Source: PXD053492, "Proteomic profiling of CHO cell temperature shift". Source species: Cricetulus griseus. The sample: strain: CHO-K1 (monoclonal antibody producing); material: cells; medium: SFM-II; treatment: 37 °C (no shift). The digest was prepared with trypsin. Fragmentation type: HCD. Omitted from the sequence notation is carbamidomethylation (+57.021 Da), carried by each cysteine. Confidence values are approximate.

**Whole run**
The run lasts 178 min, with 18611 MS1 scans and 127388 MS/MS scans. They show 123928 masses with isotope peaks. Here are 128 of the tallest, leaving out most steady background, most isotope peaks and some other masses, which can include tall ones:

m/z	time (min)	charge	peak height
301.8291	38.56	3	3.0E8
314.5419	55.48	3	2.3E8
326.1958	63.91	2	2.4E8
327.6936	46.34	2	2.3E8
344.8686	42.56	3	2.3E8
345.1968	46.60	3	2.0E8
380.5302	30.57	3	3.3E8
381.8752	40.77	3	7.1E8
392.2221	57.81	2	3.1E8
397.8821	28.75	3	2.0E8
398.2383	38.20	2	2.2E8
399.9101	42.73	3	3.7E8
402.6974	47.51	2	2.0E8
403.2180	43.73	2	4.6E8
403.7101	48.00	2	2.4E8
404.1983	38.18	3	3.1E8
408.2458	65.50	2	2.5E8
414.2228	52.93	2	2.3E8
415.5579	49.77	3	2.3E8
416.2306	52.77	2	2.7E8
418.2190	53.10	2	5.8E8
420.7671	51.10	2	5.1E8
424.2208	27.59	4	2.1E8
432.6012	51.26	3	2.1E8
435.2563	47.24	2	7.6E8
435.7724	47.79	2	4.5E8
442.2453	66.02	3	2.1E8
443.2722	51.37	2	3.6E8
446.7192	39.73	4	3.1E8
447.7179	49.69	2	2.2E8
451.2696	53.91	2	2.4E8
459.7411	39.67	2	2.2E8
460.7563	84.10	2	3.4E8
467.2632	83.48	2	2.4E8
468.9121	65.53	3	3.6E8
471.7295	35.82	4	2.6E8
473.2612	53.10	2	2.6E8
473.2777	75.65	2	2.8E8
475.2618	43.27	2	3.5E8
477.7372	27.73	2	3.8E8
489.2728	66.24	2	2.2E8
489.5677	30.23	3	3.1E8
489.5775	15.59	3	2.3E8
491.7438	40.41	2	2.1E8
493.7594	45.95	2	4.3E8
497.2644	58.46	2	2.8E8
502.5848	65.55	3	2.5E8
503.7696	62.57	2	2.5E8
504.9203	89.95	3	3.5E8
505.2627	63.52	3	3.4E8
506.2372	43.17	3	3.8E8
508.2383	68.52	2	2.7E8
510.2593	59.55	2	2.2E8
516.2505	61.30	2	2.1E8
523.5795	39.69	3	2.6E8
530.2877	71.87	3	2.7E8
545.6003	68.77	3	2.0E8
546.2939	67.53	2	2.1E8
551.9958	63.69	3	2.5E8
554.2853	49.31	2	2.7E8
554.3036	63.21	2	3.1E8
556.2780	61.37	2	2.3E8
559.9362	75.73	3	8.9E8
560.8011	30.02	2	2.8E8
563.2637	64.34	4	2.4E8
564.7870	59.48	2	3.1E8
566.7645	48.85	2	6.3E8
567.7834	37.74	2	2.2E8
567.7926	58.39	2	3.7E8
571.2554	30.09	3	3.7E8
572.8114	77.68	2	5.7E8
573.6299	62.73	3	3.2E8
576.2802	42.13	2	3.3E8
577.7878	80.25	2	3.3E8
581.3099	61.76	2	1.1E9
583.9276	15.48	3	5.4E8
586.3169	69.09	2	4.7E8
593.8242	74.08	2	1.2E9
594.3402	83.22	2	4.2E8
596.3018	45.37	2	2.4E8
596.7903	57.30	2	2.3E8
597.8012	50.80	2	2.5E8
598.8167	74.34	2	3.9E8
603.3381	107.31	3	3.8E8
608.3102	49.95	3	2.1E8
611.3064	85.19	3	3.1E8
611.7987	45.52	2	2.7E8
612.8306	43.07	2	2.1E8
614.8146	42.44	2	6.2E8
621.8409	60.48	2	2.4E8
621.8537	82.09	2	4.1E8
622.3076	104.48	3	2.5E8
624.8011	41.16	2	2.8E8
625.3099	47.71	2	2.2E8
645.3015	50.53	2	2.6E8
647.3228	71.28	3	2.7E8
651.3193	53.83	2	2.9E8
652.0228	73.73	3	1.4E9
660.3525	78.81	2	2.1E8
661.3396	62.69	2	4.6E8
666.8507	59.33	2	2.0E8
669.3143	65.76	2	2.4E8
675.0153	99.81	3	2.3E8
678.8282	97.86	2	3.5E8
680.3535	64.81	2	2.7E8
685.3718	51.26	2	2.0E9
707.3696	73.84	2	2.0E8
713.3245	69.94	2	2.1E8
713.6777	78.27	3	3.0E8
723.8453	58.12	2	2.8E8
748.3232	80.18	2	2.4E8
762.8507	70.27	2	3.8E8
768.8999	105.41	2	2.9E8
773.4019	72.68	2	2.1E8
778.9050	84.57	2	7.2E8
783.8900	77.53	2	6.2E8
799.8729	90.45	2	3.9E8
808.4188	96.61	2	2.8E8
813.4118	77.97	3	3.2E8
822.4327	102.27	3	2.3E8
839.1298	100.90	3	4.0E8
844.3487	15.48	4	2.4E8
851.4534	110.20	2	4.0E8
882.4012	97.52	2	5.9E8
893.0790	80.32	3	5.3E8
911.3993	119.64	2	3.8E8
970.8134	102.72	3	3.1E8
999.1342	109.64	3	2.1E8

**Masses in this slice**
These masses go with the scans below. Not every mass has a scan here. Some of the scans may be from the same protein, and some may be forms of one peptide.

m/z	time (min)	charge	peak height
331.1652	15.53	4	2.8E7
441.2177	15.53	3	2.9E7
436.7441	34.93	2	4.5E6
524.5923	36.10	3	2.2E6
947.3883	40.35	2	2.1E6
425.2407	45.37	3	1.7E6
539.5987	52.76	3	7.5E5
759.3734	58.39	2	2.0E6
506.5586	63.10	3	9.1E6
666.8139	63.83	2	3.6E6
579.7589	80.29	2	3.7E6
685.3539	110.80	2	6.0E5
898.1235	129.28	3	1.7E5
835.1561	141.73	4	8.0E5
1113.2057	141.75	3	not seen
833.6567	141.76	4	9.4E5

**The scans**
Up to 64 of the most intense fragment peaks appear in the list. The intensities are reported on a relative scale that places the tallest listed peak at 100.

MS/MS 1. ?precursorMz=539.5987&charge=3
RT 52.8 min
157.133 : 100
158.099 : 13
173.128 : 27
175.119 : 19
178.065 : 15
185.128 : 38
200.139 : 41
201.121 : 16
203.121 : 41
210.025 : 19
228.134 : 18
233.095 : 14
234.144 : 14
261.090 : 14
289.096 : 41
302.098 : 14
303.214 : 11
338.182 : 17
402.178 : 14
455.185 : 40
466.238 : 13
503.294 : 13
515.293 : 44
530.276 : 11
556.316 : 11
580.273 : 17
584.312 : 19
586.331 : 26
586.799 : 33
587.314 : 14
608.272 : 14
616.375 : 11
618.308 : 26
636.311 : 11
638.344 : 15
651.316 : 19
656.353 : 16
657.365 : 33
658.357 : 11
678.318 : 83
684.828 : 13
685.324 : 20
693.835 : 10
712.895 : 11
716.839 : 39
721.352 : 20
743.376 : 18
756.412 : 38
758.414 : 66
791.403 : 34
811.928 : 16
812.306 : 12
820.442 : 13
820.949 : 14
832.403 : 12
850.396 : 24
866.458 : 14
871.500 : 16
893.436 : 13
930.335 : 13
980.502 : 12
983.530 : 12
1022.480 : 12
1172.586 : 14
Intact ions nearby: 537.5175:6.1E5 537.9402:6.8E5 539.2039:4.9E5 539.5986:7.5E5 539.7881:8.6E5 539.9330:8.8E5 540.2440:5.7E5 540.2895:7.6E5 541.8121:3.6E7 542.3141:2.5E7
Explained peaks: 303.21 (y2 +RK); 515.29 (y4 +PD); 586.33 (y5 +A); 657.37 (y6 +A); 758.41 (y7 +T); 871.50 (y8 +I); 1172.59 (y11 +GDE); 586.80 (y11²⁺); 651.32 (y12²⁺ +E); 716.84 (y13²⁺ +M); 185.13 (b2 +AL); 157.13 (a2); 302.10 (int. EGD)
Sequences that fit:
- ALMEGDEITAAPDRK	confident, 99%
Source protein: Cilia- and flagella-associated protein 410 (Cfap410, A0A3L7IG56)

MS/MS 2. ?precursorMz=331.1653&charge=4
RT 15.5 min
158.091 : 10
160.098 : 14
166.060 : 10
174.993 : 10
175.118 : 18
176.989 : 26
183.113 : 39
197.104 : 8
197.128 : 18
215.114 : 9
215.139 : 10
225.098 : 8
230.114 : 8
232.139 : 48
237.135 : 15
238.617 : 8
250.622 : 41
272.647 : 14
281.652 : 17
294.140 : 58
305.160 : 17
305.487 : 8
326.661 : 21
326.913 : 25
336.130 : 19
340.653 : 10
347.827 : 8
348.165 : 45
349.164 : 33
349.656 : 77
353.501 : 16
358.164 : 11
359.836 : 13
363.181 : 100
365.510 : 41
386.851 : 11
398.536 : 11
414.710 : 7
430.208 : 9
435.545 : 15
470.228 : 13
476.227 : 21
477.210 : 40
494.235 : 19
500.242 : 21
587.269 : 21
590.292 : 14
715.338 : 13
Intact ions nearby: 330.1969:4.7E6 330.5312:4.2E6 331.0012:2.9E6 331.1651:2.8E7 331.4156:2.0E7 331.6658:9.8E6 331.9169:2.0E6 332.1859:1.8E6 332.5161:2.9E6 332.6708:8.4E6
Explained peaks: 175.12 (y1 +R); 232.14 (y2 +G); 363.18 (y3 +M); 500.24 (y4 +H); 250.62 (y4²⁺); 587.27 (y5 +S); 294.14 (y5²⁺); 715.34 (y6 +Q); 358.16 (y6²⁺); 414.71 (y7²⁺ +I); 365.51 (y9³⁺ +HE); 398.54 (y10³⁺ +V); 494.24 (b4); 158.09 (y1-NH3); 215.11 (y2-NH3); 349.16 (y6-H2O²⁺); 349.66 (y6-NH3²⁺); 470.23 (y8-H2O²⁺); 348.17 (b3-NH3); 476.23 (b4-H2O); 477.21 (b4-NH3); 238.62 (b4-H2O²⁺); 590.29 (b5-NH3); 326.66 (precursor-H2O⁴⁺); 326.91 (precursor-NH3⁴⁺); 197.10 (int. SH-CO); 225.10 (int. SH); 237.14 (int. VH)
Sequences that fit:
- QVHEIQSHMGR	confident, 99%
Source protein: Golgi SNAP receptor complex member 2 (Gosr2, A0A8C2MW78)

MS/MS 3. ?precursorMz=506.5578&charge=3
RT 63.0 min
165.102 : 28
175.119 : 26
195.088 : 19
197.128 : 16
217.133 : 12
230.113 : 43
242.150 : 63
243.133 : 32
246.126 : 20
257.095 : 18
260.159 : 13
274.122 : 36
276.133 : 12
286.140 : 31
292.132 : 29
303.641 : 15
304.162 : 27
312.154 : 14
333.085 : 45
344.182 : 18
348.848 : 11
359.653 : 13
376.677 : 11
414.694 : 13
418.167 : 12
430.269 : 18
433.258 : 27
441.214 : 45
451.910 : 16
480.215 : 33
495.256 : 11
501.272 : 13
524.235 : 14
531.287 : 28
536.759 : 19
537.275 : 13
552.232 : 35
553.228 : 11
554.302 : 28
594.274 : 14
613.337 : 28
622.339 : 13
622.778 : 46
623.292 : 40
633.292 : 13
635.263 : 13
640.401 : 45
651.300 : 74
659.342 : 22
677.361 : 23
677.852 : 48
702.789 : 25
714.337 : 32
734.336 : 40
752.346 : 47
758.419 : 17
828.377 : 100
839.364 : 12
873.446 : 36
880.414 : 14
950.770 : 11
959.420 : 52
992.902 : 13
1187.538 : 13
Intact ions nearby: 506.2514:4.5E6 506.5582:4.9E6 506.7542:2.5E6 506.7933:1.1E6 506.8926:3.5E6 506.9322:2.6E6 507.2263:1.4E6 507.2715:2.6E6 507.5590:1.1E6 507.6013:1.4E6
Explained peaks: 175.12 (y1 +R); 304.16 (y2 +E); 441.21 (y3 +H); 554.30 (y4 +L); 714.34 (y5 +C); 828.38 (y6 +N); 414.69 (y6²⁺); 959.42 (y7 +M); 480.22 (y7²⁺); 536.76 (y8²⁺ +L); 1187.54 (y9 +D); 594.27 (y9²⁺); 622.78 (y10²⁺ +G); 702.79 (y11²⁺ +C); 274.12 (b2 +LC); 537.28 (y4-NH3); 246.13 (a2); 286.14 (int. GDL); 333.09 (int. CGD)
Sequences that fit:
- LCGDLMNCLHER	confident, 99%
Source protein: Protein kinase C and casein kinase substrate in neurons 2 (Pacsin2, A0A8C2MPA4)

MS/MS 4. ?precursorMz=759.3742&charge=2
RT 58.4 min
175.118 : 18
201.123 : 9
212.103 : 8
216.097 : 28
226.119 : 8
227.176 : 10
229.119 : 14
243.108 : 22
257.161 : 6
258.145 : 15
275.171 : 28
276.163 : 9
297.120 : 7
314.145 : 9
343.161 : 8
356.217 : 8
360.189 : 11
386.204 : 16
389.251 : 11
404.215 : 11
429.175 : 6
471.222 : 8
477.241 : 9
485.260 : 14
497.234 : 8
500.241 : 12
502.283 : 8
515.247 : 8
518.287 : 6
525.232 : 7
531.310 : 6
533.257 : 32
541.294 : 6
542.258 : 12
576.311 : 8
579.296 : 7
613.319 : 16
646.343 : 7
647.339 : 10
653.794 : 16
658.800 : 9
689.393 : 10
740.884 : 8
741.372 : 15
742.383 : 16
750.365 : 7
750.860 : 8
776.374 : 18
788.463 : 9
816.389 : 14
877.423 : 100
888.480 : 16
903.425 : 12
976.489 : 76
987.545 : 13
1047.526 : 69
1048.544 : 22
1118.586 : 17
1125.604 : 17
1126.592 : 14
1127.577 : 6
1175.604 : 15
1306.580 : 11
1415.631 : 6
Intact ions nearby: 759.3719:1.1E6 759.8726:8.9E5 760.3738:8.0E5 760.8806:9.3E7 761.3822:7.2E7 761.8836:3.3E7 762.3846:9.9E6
Explained peaks: 175.12 (y1 +R); 276.16 (y2 +T); 389.25 (y3 +L); 518.29 (y4 +E); 647.34 (y5 +E); 776.37 (y6 +E); 877.42 (y7 +T); 976.49 (y8 +V); 1047.53 (y9 +A); 1175.60 (y10 +Q); 229.12 (b2 +LD); 343.16 (b3 +N); 471.22 (b4 +Q); 542.26 (b5 +A); 742.38 (b7 +VT); 579.30 (y10-H2O²⁺); 525.23 (b5-NH3); 201.12 (a2); 750.37 (precursor-H2O²⁺); 750.86 (precursor-NH3²⁺); 243.11 (int. NQ); 314.15 (int. NQA); 429.18 (int. DNQA)
Sequences that fit:
- LDNQAVTEEELTR	confident, 99%
Source protein: Cilia- and flagella-associated protein 410 (Cfap410, A0A3L7IG56)

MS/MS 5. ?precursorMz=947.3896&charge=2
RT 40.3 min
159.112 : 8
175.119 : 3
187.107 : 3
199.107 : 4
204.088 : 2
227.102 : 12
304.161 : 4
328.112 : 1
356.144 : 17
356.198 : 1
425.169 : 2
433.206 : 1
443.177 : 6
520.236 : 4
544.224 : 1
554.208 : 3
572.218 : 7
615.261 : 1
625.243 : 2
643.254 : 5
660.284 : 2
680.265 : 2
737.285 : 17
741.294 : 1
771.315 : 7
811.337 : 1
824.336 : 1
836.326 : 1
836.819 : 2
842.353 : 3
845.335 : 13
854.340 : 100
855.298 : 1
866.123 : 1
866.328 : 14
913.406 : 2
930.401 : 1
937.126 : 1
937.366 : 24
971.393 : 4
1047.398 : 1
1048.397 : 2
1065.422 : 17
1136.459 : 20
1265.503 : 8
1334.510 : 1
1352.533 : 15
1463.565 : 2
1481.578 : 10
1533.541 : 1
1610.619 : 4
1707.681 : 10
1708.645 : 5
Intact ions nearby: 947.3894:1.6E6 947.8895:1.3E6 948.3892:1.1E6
Explained peaks: 175.12 (y1 +R); 304.16 (y2 +E); 433.21 (y3 +E); 520.24 (y4 +S); 680.27 (y5 +C); 737.29 (y6 +G); 866.33 (y7 +E); 937.37 (y8 +A); 1065.42 (y9 +Q); 1136.46 (y10 +A); 1265.50 (y11 +E); 1352.53 (y12 +S); 1481.58 (y13 +E); 741.29 (y13²⁺); 1610.62 (y14 +E); 1707.68 (y15 +P); 854.34 (y15²⁺); 187.11 (b2 +SV); 1048.40 (y9-NH3); 1463.57 (y13-H2O); 845.34 (y15-H2O²⁺); 811.34 (b8-H2O); 159.11 (a2); 199.11 (int. PE-CO); 227.10 (int. PE); 356.14 (int. PEE); 443.18 (int. PEES); 572.22 (int. PEESE); 643.25 (int. PEESEA)
Sequences that fit:
- SVPEESEAQAEGCSEER	confident, 99%
Source protein: H/ACA ribonucleoprotein complex subunit 2 (Nhp2, G3H2E1)

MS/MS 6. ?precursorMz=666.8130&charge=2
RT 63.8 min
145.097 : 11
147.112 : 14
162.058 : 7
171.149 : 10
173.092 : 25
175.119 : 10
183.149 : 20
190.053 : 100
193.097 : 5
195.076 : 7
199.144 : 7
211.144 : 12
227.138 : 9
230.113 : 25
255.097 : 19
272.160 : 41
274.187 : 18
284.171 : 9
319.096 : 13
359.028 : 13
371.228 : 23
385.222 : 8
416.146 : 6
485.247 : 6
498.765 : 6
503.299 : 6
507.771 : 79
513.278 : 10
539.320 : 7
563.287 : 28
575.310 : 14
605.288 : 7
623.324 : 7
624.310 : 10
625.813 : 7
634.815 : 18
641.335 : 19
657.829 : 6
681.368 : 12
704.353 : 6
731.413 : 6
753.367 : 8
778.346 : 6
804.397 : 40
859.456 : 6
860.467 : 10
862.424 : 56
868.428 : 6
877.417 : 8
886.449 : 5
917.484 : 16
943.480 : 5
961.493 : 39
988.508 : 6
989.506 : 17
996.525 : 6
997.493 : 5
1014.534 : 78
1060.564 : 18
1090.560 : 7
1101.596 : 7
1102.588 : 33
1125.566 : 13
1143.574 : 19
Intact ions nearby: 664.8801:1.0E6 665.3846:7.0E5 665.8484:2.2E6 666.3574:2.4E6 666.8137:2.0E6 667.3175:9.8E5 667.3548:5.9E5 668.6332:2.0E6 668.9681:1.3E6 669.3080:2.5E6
Explained peaks: 147.11 (y1 +K); 284.17 (y2 +H); 385.22 (y3 +T); 513.28 (y4 +Q); 641.34 (y5 +Q); 804.40 (y6 +Y); 917.48 (y7 +L); 1014.53 (y8 +P); 507.77 (y8²⁺); 1143.57 (y9 +E); 190.05 (b1 +[Acetyl]-M[Oxidation]); 319.10 (b2 +E); 416.15 (b3 +P); 623.32 (y5-H2O); 624.31 (y5-NH3); 996.53 (y8-H2O); 498.77 (y8-H2O²⁺); 1125.57 (y9-H2O); 563.29 (y9-H2O²⁺); 255.10 (b2-CH4SO); 162.06 (a1); 634.82 (precursor-CH4SO²⁺); 183.15 (int. PL-CO); 211.14 (int. PL); 230.11 (int. QT)
Sequences that fit:
- [Acetyl]-M[Oxidation]EPLYQQTHK	confident, 99%
Source protein: Golgi SNAP receptor complex member 2 (Gosr2, A0A8C2MW78)
Likely also present: TAVVVGTVTDDVR, charge 2, m/z 666.36; its peaks: 173.09 (b2); 175.12 (y1); 272.16 (b3); 274.19 (y2); 371.23 (b4); 605.29 (y5); 704.35 (y6); 862.42 (y8); 961.49 (y9); 1060.56 (y10)

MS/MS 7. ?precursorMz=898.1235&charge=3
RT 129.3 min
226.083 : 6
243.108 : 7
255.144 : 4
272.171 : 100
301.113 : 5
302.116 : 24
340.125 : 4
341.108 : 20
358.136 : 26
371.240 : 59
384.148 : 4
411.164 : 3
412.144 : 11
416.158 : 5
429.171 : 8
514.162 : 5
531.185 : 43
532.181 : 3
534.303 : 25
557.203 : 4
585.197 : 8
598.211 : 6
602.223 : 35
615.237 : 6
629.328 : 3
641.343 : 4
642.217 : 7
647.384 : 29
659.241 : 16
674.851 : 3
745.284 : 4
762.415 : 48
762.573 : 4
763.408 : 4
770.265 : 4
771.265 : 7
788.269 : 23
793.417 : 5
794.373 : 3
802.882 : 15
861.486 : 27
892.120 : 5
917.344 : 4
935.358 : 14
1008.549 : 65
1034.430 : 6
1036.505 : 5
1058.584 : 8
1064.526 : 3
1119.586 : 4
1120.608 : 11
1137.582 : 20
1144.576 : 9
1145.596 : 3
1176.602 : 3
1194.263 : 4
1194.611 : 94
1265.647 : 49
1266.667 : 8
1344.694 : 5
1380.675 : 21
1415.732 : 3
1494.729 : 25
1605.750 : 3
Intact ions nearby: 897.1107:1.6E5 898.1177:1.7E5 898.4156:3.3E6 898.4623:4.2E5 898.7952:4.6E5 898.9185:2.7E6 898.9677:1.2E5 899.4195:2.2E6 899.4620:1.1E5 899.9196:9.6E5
Explained peaks: 641.34 (y5); 1144.58 (y9); 629.33 (y10²⁺ +I); 1344.69 (y11 +S); 1415.73 (y12 +A); 1064.53 (y18²⁺); 793.42 (b7); 1036.51 (b9 +NE); 674.85 (b12²⁺ +IQA); 892.12 (precursor-H2O³⁺)
Sequences that fit:
- QSVHLVENEIQASIDQIFSHLER	probable, 90%
Source protein: Golgi SNAP receptor complex member 2 (Gosr2, A0A8C2MW78)

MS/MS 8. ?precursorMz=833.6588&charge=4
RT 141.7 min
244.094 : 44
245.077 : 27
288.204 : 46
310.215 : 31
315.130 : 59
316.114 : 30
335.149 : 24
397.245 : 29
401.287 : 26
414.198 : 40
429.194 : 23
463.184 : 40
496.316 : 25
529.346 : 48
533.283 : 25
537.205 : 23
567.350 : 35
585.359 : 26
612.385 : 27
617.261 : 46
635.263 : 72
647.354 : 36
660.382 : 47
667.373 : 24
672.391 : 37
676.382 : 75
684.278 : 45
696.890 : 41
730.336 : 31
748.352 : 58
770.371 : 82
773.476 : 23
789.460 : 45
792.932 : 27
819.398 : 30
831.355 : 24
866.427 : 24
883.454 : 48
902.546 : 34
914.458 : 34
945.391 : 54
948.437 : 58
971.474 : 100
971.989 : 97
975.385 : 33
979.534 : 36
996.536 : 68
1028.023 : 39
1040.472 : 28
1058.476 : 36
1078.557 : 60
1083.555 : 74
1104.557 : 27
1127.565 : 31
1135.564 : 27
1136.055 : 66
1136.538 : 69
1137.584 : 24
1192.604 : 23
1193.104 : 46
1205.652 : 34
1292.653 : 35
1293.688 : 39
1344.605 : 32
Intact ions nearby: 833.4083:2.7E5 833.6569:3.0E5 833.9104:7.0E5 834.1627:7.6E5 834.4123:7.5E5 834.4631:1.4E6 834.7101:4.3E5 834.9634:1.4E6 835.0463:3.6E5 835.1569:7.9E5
Explained peaks: 288.20 (y2 +LR); 401.29 (y3 +L); 529.35 (y4 +Q); 676.38 (y5 +M[Oxidation]); 789.46 (y6 +I); 902.55 (y7 +L); 1205.65 (y10 +DST); 667.37 (y11²⁺ +K); 914.46 (y15²⁺); 971.47 (y16²⁺ +N); 1028.02 (y17²⁺ +L); 1078.56 (y18²⁺ +T); 1136.06 (y19²⁺ +D); 1192.60 (y20²⁺ +L); 1292.65 (y22²⁺ +AE); 635.26 (b6); 748.35 (b7 +I); 819.40 (b8 +A); 948.44 (b9 +E); 612.39 (y5-CH4SO); 1127.57 (y19-NH3²⁺); 617.26 (b6-H2O); 730.34 (b7-H2O); 316.11 (int. DEA); 429.19 (int. DEAI); 463.18 (int. AFDE); 1193.10 (y20²⁺ isotope)
Sequences that fit:
- TAFDEAIAELDTLNEDSYKDSTLIM[Oxidation]QLLR	confident, 99%
Source protein: 14-3-3 protein theta (Ywhaq, A0A8C2N6A1)
Likely also present: AQGLPWSCTVEDVLNFFSDCR, charge 3, m/z 834.37; its peaks: 335.15 (y2); 537.21 (y4); 684.28 (y5); 945.39 (y7); 1058.48 (y8)

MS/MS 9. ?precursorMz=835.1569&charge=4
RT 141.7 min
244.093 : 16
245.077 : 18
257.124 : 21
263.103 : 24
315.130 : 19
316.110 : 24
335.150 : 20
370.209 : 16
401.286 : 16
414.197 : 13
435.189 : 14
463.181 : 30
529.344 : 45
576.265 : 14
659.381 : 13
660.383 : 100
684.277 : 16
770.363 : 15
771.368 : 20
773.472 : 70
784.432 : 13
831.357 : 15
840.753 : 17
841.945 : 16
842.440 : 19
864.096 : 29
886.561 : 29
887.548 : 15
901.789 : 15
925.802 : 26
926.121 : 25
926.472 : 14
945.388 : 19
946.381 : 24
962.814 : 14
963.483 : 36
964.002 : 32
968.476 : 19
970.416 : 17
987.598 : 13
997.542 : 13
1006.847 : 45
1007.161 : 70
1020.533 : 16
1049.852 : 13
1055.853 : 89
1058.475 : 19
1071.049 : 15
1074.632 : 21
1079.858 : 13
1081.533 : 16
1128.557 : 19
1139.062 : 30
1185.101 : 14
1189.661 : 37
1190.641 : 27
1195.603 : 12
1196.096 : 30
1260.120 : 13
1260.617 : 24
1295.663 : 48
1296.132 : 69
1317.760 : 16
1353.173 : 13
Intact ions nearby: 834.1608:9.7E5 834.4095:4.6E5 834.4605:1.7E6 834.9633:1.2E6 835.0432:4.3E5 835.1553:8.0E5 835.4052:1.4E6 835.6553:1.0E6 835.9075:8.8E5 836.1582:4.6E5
Compared with scan 8, this peptide measures about 5.99 Da heavier. Shared peaks include that scan's y3 and y4. Shifted by that mass, divided by the ion's charge: scan 8's y19²⁺ to 1139.06, y20²⁺ to 1195.60, y22²⁺ to 1295.66.
Explained peaks: 401.29 (y3 +LLR); 529.34 (y4 +Q); 660.38 (y5 +M); 773.47 (y6 +I); 886.56 (y7 +L); 987.60 (y8 +T); 1074.63 (y9 +S); 1189.66 (y10 +D); 1317.76 (y11 +K); 659.38 (y11²⁺); 784.43 (y13²⁺ +SY); 841.95 (y14²⁺ +D); 963.48 (y16²⁺ +NE); 1139.06 (y19²⁺ +D[Cation:Na]TL); 1195.60 (y20²⁺ +L); 1260.12 (y21²⁺ +E); 1295.66 (y22²⁺ +A); 864.10 (y22³⁺); 901.79 (y23³⁺ +I); 968.48 (y25³⁺ +EA); 1055.85 (y27³⁺ +FD); 435.19 (b4); 244.09 (int. NE); 245.08 (int. DE); 263.10 (int. FD); 463.18 (int. AFDE); 842.44 (y14²⁺ isotope); 1196.10 (y20²⁺ isotope); 1260.62 (y21²⁺ isotope)
Sequences that fit:
- TAFDEAIAELDTLNEDSYKDSTLIMQLLR with a sodium ion in place of a proton (+21.982 Da); the site is not settled	probable, 90%
Source protein: 14-3-3 protein theta (Ywhaq, A0A8C2N6A1)

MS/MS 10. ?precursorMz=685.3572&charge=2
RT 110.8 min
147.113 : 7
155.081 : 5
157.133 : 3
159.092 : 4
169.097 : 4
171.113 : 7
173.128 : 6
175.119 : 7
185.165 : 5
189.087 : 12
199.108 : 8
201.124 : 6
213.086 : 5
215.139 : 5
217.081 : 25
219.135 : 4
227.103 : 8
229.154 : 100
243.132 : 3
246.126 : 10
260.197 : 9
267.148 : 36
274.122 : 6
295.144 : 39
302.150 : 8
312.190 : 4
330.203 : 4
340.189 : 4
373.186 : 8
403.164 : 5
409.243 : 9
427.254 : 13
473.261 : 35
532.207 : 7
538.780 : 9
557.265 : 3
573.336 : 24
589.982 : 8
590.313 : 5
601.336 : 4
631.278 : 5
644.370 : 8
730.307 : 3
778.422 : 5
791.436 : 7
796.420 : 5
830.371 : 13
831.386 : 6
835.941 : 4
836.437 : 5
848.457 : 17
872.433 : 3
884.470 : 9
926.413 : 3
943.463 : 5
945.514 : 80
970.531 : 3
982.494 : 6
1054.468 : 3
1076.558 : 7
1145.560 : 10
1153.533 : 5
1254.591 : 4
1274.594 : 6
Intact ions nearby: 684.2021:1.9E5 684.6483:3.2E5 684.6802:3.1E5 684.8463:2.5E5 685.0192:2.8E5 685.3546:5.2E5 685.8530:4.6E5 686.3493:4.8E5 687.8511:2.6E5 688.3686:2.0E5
Explained peaks: 229.15 (y2 +PL); 330.20 (y3 +T); 427.25 (y4 +P); 274.12 (b2 +CL); 403.16 (b3 +E); 532.21 (b4 +E); 631.28 (b5 +V); 830.37 (b7 +QA); 943.46 (b8 +L); 312.19 (y3-H2O); 409.24 (y4-H2O); 246.13 (a2)
Sequences that fit:
- CLEEVQALPTPL	probable, 90%
Source protein: H/ACA ribonucleoprotein complex subunit 2 (Nhp2, G3H2E1)

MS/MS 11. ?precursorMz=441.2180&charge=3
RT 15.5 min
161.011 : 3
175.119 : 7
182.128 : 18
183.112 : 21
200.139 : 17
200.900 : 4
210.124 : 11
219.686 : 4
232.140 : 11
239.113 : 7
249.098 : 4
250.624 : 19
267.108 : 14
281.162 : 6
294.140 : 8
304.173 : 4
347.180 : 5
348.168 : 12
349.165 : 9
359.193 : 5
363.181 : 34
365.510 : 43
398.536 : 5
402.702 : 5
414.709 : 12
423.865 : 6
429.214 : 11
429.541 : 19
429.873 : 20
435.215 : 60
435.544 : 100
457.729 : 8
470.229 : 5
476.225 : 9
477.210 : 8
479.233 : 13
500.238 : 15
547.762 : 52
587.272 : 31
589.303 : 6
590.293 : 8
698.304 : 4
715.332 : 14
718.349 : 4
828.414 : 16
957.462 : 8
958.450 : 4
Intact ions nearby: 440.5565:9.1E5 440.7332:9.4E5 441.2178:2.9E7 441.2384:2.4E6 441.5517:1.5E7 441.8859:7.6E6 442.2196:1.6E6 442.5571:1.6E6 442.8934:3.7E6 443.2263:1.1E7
Same neutral mass as scan 2, at another charge and at about the same time. The peaks in common include scan 2's y4, y4²⁺, y5, y5²⁺, y6, y7²⁺, y9³⁺ and y10³⁺.
Explained peaks: 175.12 (y1 +R); 232.14 (y2 +G); 363.18 (y3 +M); 500.24 (y4 +H); 250.62 (y4²⁺); 587.27 (y5 +S); 294.14 (y5²⁺); 715.33 (y6 +Q); 828.41 (y7 +I); 414.71 (y7²⁺); 957.46 (y8 +E); 479.23 (y8²⁺); 547.76 (y9²⁺ +H); 365.51 (y9³⁺); 398.54 (y10³⁺ +V); 698.30 (y6-NH3); 349.17 (y6-H2O²⁺); 470.23 (y8-H2O²⁺); 210.12 (b2-H2O); 347.18 (b3-H2O); 348.17 (b3-NH3); 476.23 (b4-H2O); 477.21 (b4-NH3); 589.30 (b5-H2O); 590.29 (b5-NH3); 718.35 (b6-NH3); 402.70 (b7-H2O²⁺); 200.14 (a2); 435.22 (precursor-H2O³⁺); 435.54 (precursor-NH3³⁺); 239.11 (int. HE-CO); 249.10 (int. HE-H2O); 267.11 (int. HE)
Sequences that fit:
- QVHEIQSHMGR	confident, 99%
Source protein: Golgi SNAP receptor complex member 2 (Gosr2, A0A8C2MW78)

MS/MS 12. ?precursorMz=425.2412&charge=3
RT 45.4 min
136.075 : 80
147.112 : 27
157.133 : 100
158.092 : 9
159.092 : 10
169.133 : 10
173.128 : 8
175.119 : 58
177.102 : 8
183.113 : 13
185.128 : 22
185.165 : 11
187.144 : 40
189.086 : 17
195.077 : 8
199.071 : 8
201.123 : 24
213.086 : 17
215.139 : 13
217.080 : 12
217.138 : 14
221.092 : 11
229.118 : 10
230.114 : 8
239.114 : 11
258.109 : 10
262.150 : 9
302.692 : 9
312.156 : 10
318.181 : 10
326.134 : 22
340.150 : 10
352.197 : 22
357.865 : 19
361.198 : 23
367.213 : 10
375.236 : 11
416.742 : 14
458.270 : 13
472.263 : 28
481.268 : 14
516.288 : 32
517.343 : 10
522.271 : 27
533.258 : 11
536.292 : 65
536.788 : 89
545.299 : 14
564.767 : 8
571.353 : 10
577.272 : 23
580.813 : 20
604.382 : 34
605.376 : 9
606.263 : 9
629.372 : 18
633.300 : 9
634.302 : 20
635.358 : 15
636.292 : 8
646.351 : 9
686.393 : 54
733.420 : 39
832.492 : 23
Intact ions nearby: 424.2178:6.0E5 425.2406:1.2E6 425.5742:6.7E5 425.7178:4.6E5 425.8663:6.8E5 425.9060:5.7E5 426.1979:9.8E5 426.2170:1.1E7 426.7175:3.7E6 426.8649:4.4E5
Explained peaks: 175.12 (y1 +R); 517.34 (y4 +TLK); 604.38 (y5 +S); 302.69 (y5²⁺); 733.42 (y6 +E); 367.21 (y6²⁺); 832.49 (y7 +V); 416.74 (y7²⁺); 481.27 (y8²⁺ +E); 545.30 (y9²⁺ +Q); 185.13 (b2 +AL); 158.09 (y1-NH3); 472.26 (y8-H2O²⁺); 536.29 (y9-H2O²⁺); 536.79 (y9-NH3²⁺); 157.13 (a2); 187.14 (int. TL-CO); 189.09 (int. ST); 199.07 (int. ES-H2O); 201.12 (int. EV-CO); 215.14 (int. TL); 217.08 (int. ES); 229.12 (int. EV); 230.11 (int. QE-CO); 258.11 (int. QE)
Sequences that fit:
- ALQEVESTLKR	confident, 99%
Source protein: Neugrin (Ngrn, A0A3L7HXR8)

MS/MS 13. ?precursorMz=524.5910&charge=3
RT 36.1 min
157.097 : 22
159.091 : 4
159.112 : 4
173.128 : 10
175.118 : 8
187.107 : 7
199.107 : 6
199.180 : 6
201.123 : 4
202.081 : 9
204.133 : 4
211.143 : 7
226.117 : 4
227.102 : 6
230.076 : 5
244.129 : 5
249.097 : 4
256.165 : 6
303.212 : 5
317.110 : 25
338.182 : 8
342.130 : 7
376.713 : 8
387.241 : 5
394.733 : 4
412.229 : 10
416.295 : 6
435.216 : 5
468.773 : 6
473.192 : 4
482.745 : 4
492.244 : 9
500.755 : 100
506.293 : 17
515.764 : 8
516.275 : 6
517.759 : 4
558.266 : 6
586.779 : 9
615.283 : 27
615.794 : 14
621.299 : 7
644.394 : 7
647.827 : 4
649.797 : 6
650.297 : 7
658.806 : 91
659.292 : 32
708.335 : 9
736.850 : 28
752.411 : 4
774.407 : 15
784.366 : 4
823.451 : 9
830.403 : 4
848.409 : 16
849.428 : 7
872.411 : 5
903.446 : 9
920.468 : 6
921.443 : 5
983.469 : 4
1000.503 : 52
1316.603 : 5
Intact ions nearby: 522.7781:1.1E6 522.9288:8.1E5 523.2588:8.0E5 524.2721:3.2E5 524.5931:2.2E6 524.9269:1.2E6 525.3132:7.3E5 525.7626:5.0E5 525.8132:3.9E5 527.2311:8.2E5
Explained peaks: 303.21 (y2 +RK); 416.30 (y3 +I); 774.41 (y6 +DNE); 903.45 (y7 +E); 1000.50 (y8 +P); 500.76 (y8²⁺); 558.27 (y9²⁺ +D); 586.78 (y10²⁺ +G); 615.28 (y11²⁺ +G); 1316.60 (y12 +S); 658.81 (y12²⁺); 708.34 (y13²⁺ +V); 736.85 (y14²⁺ +G); 157.10 (b2 +VG); 256.17 (b3 +V); 983.47 (y8-NH3); 492.24 (y8-NH3²⁺); 649.80 (y12-H2O²⁺); 650.30 (y12-NH3²⁺); 159.11 (int. VS-CO); 187.11 (int. VS); 199.11 (int. PE-CO); 202.08 (int. SGG); 226.12 (int. GVS-H2O); 227.10 (int. PE); 230.08 (int. DN); 244.13 (int. GVS); 317.11 (int. SGGD); 342.13 (int. DPE)
Sequences that fit:
- VGVSGGDPEDNEIRK	confident, 99%
Source protein: alpha-1,2-Mannosidase (Man1a2, G3H910)

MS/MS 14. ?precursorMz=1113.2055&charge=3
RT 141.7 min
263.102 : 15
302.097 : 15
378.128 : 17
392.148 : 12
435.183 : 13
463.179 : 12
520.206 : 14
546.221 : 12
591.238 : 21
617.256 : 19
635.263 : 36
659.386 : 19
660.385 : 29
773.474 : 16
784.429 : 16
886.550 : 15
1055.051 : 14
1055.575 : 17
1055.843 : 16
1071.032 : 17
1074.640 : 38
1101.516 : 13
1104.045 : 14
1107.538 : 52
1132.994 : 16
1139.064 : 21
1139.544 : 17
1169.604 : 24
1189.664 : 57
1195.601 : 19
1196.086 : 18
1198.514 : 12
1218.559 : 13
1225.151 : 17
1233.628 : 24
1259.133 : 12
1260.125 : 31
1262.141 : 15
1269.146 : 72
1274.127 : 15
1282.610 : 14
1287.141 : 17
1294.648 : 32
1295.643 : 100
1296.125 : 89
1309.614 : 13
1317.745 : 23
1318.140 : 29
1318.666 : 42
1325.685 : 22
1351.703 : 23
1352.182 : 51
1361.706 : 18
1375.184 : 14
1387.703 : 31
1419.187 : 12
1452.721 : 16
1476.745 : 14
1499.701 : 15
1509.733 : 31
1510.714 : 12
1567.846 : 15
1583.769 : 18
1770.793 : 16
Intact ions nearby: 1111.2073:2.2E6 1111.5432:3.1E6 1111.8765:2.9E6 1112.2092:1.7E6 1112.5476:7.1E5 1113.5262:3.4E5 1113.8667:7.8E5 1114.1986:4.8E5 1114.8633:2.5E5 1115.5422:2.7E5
Same neutral mass as scan 9, in a different charge state and at about the same time. A modification may sit on another residue here, which would move the fragments between the two sites. Recurring here: scan 9's y11, y11²⁺, y13²⁺, y19²⁺, y20²⁺, y21²⁺, y22²⁺ and y27³⁺.
Explained peaks: 660.39 (y5); 773.47 (y6 +I); 886.55 (y7 +L); 1074.64 (y9 +ST); 1189.66 (y10 +D); 1317.75 (y11 +K); 659.39 (y11²⁺); 1567.85 (y13 +SY); 784.43 (y13²⁺); 1139.06 (y19²⁺); 1195.60 (y20²⁺ +L); 1260.13 (y21²⁺ +E); 1295.64 (y22²⁺ +A); 1352.18 (y23²⁺ +I); 1387.70 (y24²⁺ +A); 1509.73 (y26²⁺ +DE); 1055.84 (y27³⁺ +F); 435.18 (b4); 635.26 (b6 +EA); 1770.79 (b16); 1287.14 (y22-NH3²⁺); 546.22 (b5-H2O); 617.26 (b6-H2O); 1107.54 (precursor-NH3³⁺); 263.10 (int. FD); 392.15 (int. FDE)
Sequences that fit:
- TAFDEAIAELDTLNEDSYKDSTLIMQLLR and a sodium ion in place of a proton (+21.982 Da), position not fixed by the fragments	probable, 90%
Source protein: 14-3-3 protein theta (Ywhaq, A0A8C2N6A1)

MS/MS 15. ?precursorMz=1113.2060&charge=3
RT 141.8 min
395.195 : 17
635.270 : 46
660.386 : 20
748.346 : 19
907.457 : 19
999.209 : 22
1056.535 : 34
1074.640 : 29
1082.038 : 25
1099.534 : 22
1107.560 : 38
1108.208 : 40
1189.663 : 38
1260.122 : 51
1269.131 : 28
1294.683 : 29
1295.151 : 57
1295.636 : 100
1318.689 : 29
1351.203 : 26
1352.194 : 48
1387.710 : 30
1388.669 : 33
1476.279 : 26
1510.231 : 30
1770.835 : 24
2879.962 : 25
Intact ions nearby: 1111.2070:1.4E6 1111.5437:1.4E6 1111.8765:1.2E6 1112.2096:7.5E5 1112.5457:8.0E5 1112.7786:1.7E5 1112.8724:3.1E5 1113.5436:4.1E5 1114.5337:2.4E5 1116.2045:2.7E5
Explained peaks: 660.39 (y5); 1074.64 (y9); 1189.66 (y10 +D); 1260.12 (y21²⁺); 1295.64 (y22²⁺ +A); 1352.19 (y23²⁺ +I); 1387.71 (y24²⁺ +A); 635.27 (b6); 748.35 (b7 +I)
Sequences that fit:
- TAFDEAIAELDTLNEDSYKDSTLIMQLLR, carrying a sodium ion in place of a proton (+21.982 Da) at an undetermined site	possible, 40%
Source protein: 14-3-3 protein theta (Ywhaq, A0A8C2N6A1), if the peptide is right

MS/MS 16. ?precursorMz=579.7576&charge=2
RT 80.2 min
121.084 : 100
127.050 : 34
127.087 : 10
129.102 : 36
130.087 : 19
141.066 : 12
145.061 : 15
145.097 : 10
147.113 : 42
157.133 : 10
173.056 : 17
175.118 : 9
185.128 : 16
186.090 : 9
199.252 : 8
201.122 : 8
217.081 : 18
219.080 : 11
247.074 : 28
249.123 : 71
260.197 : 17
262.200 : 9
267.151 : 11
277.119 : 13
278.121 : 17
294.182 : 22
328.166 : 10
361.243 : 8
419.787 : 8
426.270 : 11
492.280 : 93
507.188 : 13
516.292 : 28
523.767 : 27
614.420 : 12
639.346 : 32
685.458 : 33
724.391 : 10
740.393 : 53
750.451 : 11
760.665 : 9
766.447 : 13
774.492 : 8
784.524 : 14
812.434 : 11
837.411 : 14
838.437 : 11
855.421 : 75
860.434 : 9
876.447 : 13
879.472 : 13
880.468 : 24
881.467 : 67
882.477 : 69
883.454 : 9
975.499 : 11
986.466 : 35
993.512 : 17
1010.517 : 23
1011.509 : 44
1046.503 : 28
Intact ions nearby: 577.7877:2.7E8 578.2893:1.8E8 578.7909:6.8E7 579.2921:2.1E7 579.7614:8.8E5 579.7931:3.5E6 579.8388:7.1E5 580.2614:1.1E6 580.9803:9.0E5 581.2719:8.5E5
Explained peaks: 147.11 (y1 +K); 294.18 (y2 +F); 492.28 (y4 +PT); 639.35 (y5 +F); 740.39 (y6 +T); 855.42 (y7 +D); 986.47 (y8 +M); 173.06 (b2 +GD); 129.10 (y1-H2O); 130.09 (y1-NH3); 837.41 (y7-H2O); 145.06 (a2)
Sequences that fit:
- GDMDTFPTFK	confident, 99%
Source protein: ATP synthase peripheral stalk subunit F6, mitochondrial (I79_011928, G3HMG7)

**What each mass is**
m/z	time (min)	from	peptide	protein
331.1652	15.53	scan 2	QVHEIQSHMGR	Gosr2
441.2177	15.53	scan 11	QVHEIQSHMGR	Gosr2
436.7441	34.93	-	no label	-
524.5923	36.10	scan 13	VGVSGGDPEDNEIRK	Man1a2
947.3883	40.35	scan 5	SVPEESEAQAEGCSEER	Nhp2
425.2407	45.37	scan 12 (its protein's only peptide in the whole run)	ALQEVESTLKR	Ngrn (rests on one peptide)
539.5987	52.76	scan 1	ALMEGDEITAAPDRK	Cfap410
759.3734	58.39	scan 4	LDNQAVTEEELTR	Cfap410
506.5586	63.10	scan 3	LCGDLMNCLHER	Pacsin2
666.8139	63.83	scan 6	[Acetyl]-M[Oxidation]EPLYQQTHK	Gosr2
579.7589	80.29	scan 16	GDMDTFPTFK	ATP synthase peripheral stalk subunit F6, mitochondrial (G3HMG7)
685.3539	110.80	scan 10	CLEEVQALPTPL	Nhp2
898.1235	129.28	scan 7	QSVHLVENEIQASIDQIFSHLER	Gosr2
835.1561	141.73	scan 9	TAFDEAIAELDTLNEDSYKDSTLIMQLLR with a sodium ion in place of a proton (+21.982 Da) (unlocalised)	Ywhaq
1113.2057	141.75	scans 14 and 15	TAFDEAIAELDTLNEDSYKDSTLIMQLLR plus a sodium ion in place of a proton (+21.982 Da), site not determined	Ywhaq
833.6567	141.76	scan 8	TAFDEAIAELDTLNEDSYKDSTLIM[Oxidation]QLLR	Ywhaq

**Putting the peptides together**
- Scans 1 and 4: 2 peptides of Cilia- and flagella-associated protein 410 (Cfap410, A0A3L7IG56). These scans cover residues 121-148 of its 250 residues.
- Scans 2, 6, 7 and 11: 3 peptides of Golgi SNAP receptor complex member 2 (Gosr2, A0A8C2MW78). These scans cover residues 1-21 and 28-50 of its 212 residues.
- Scans 5 and 10: 2 peptides of H/ACA ribonucleoprotein complex subunit 2 (Nhp2, G3H2E1). These scans cover residues 6-22 and 142-153 of its 153 residues.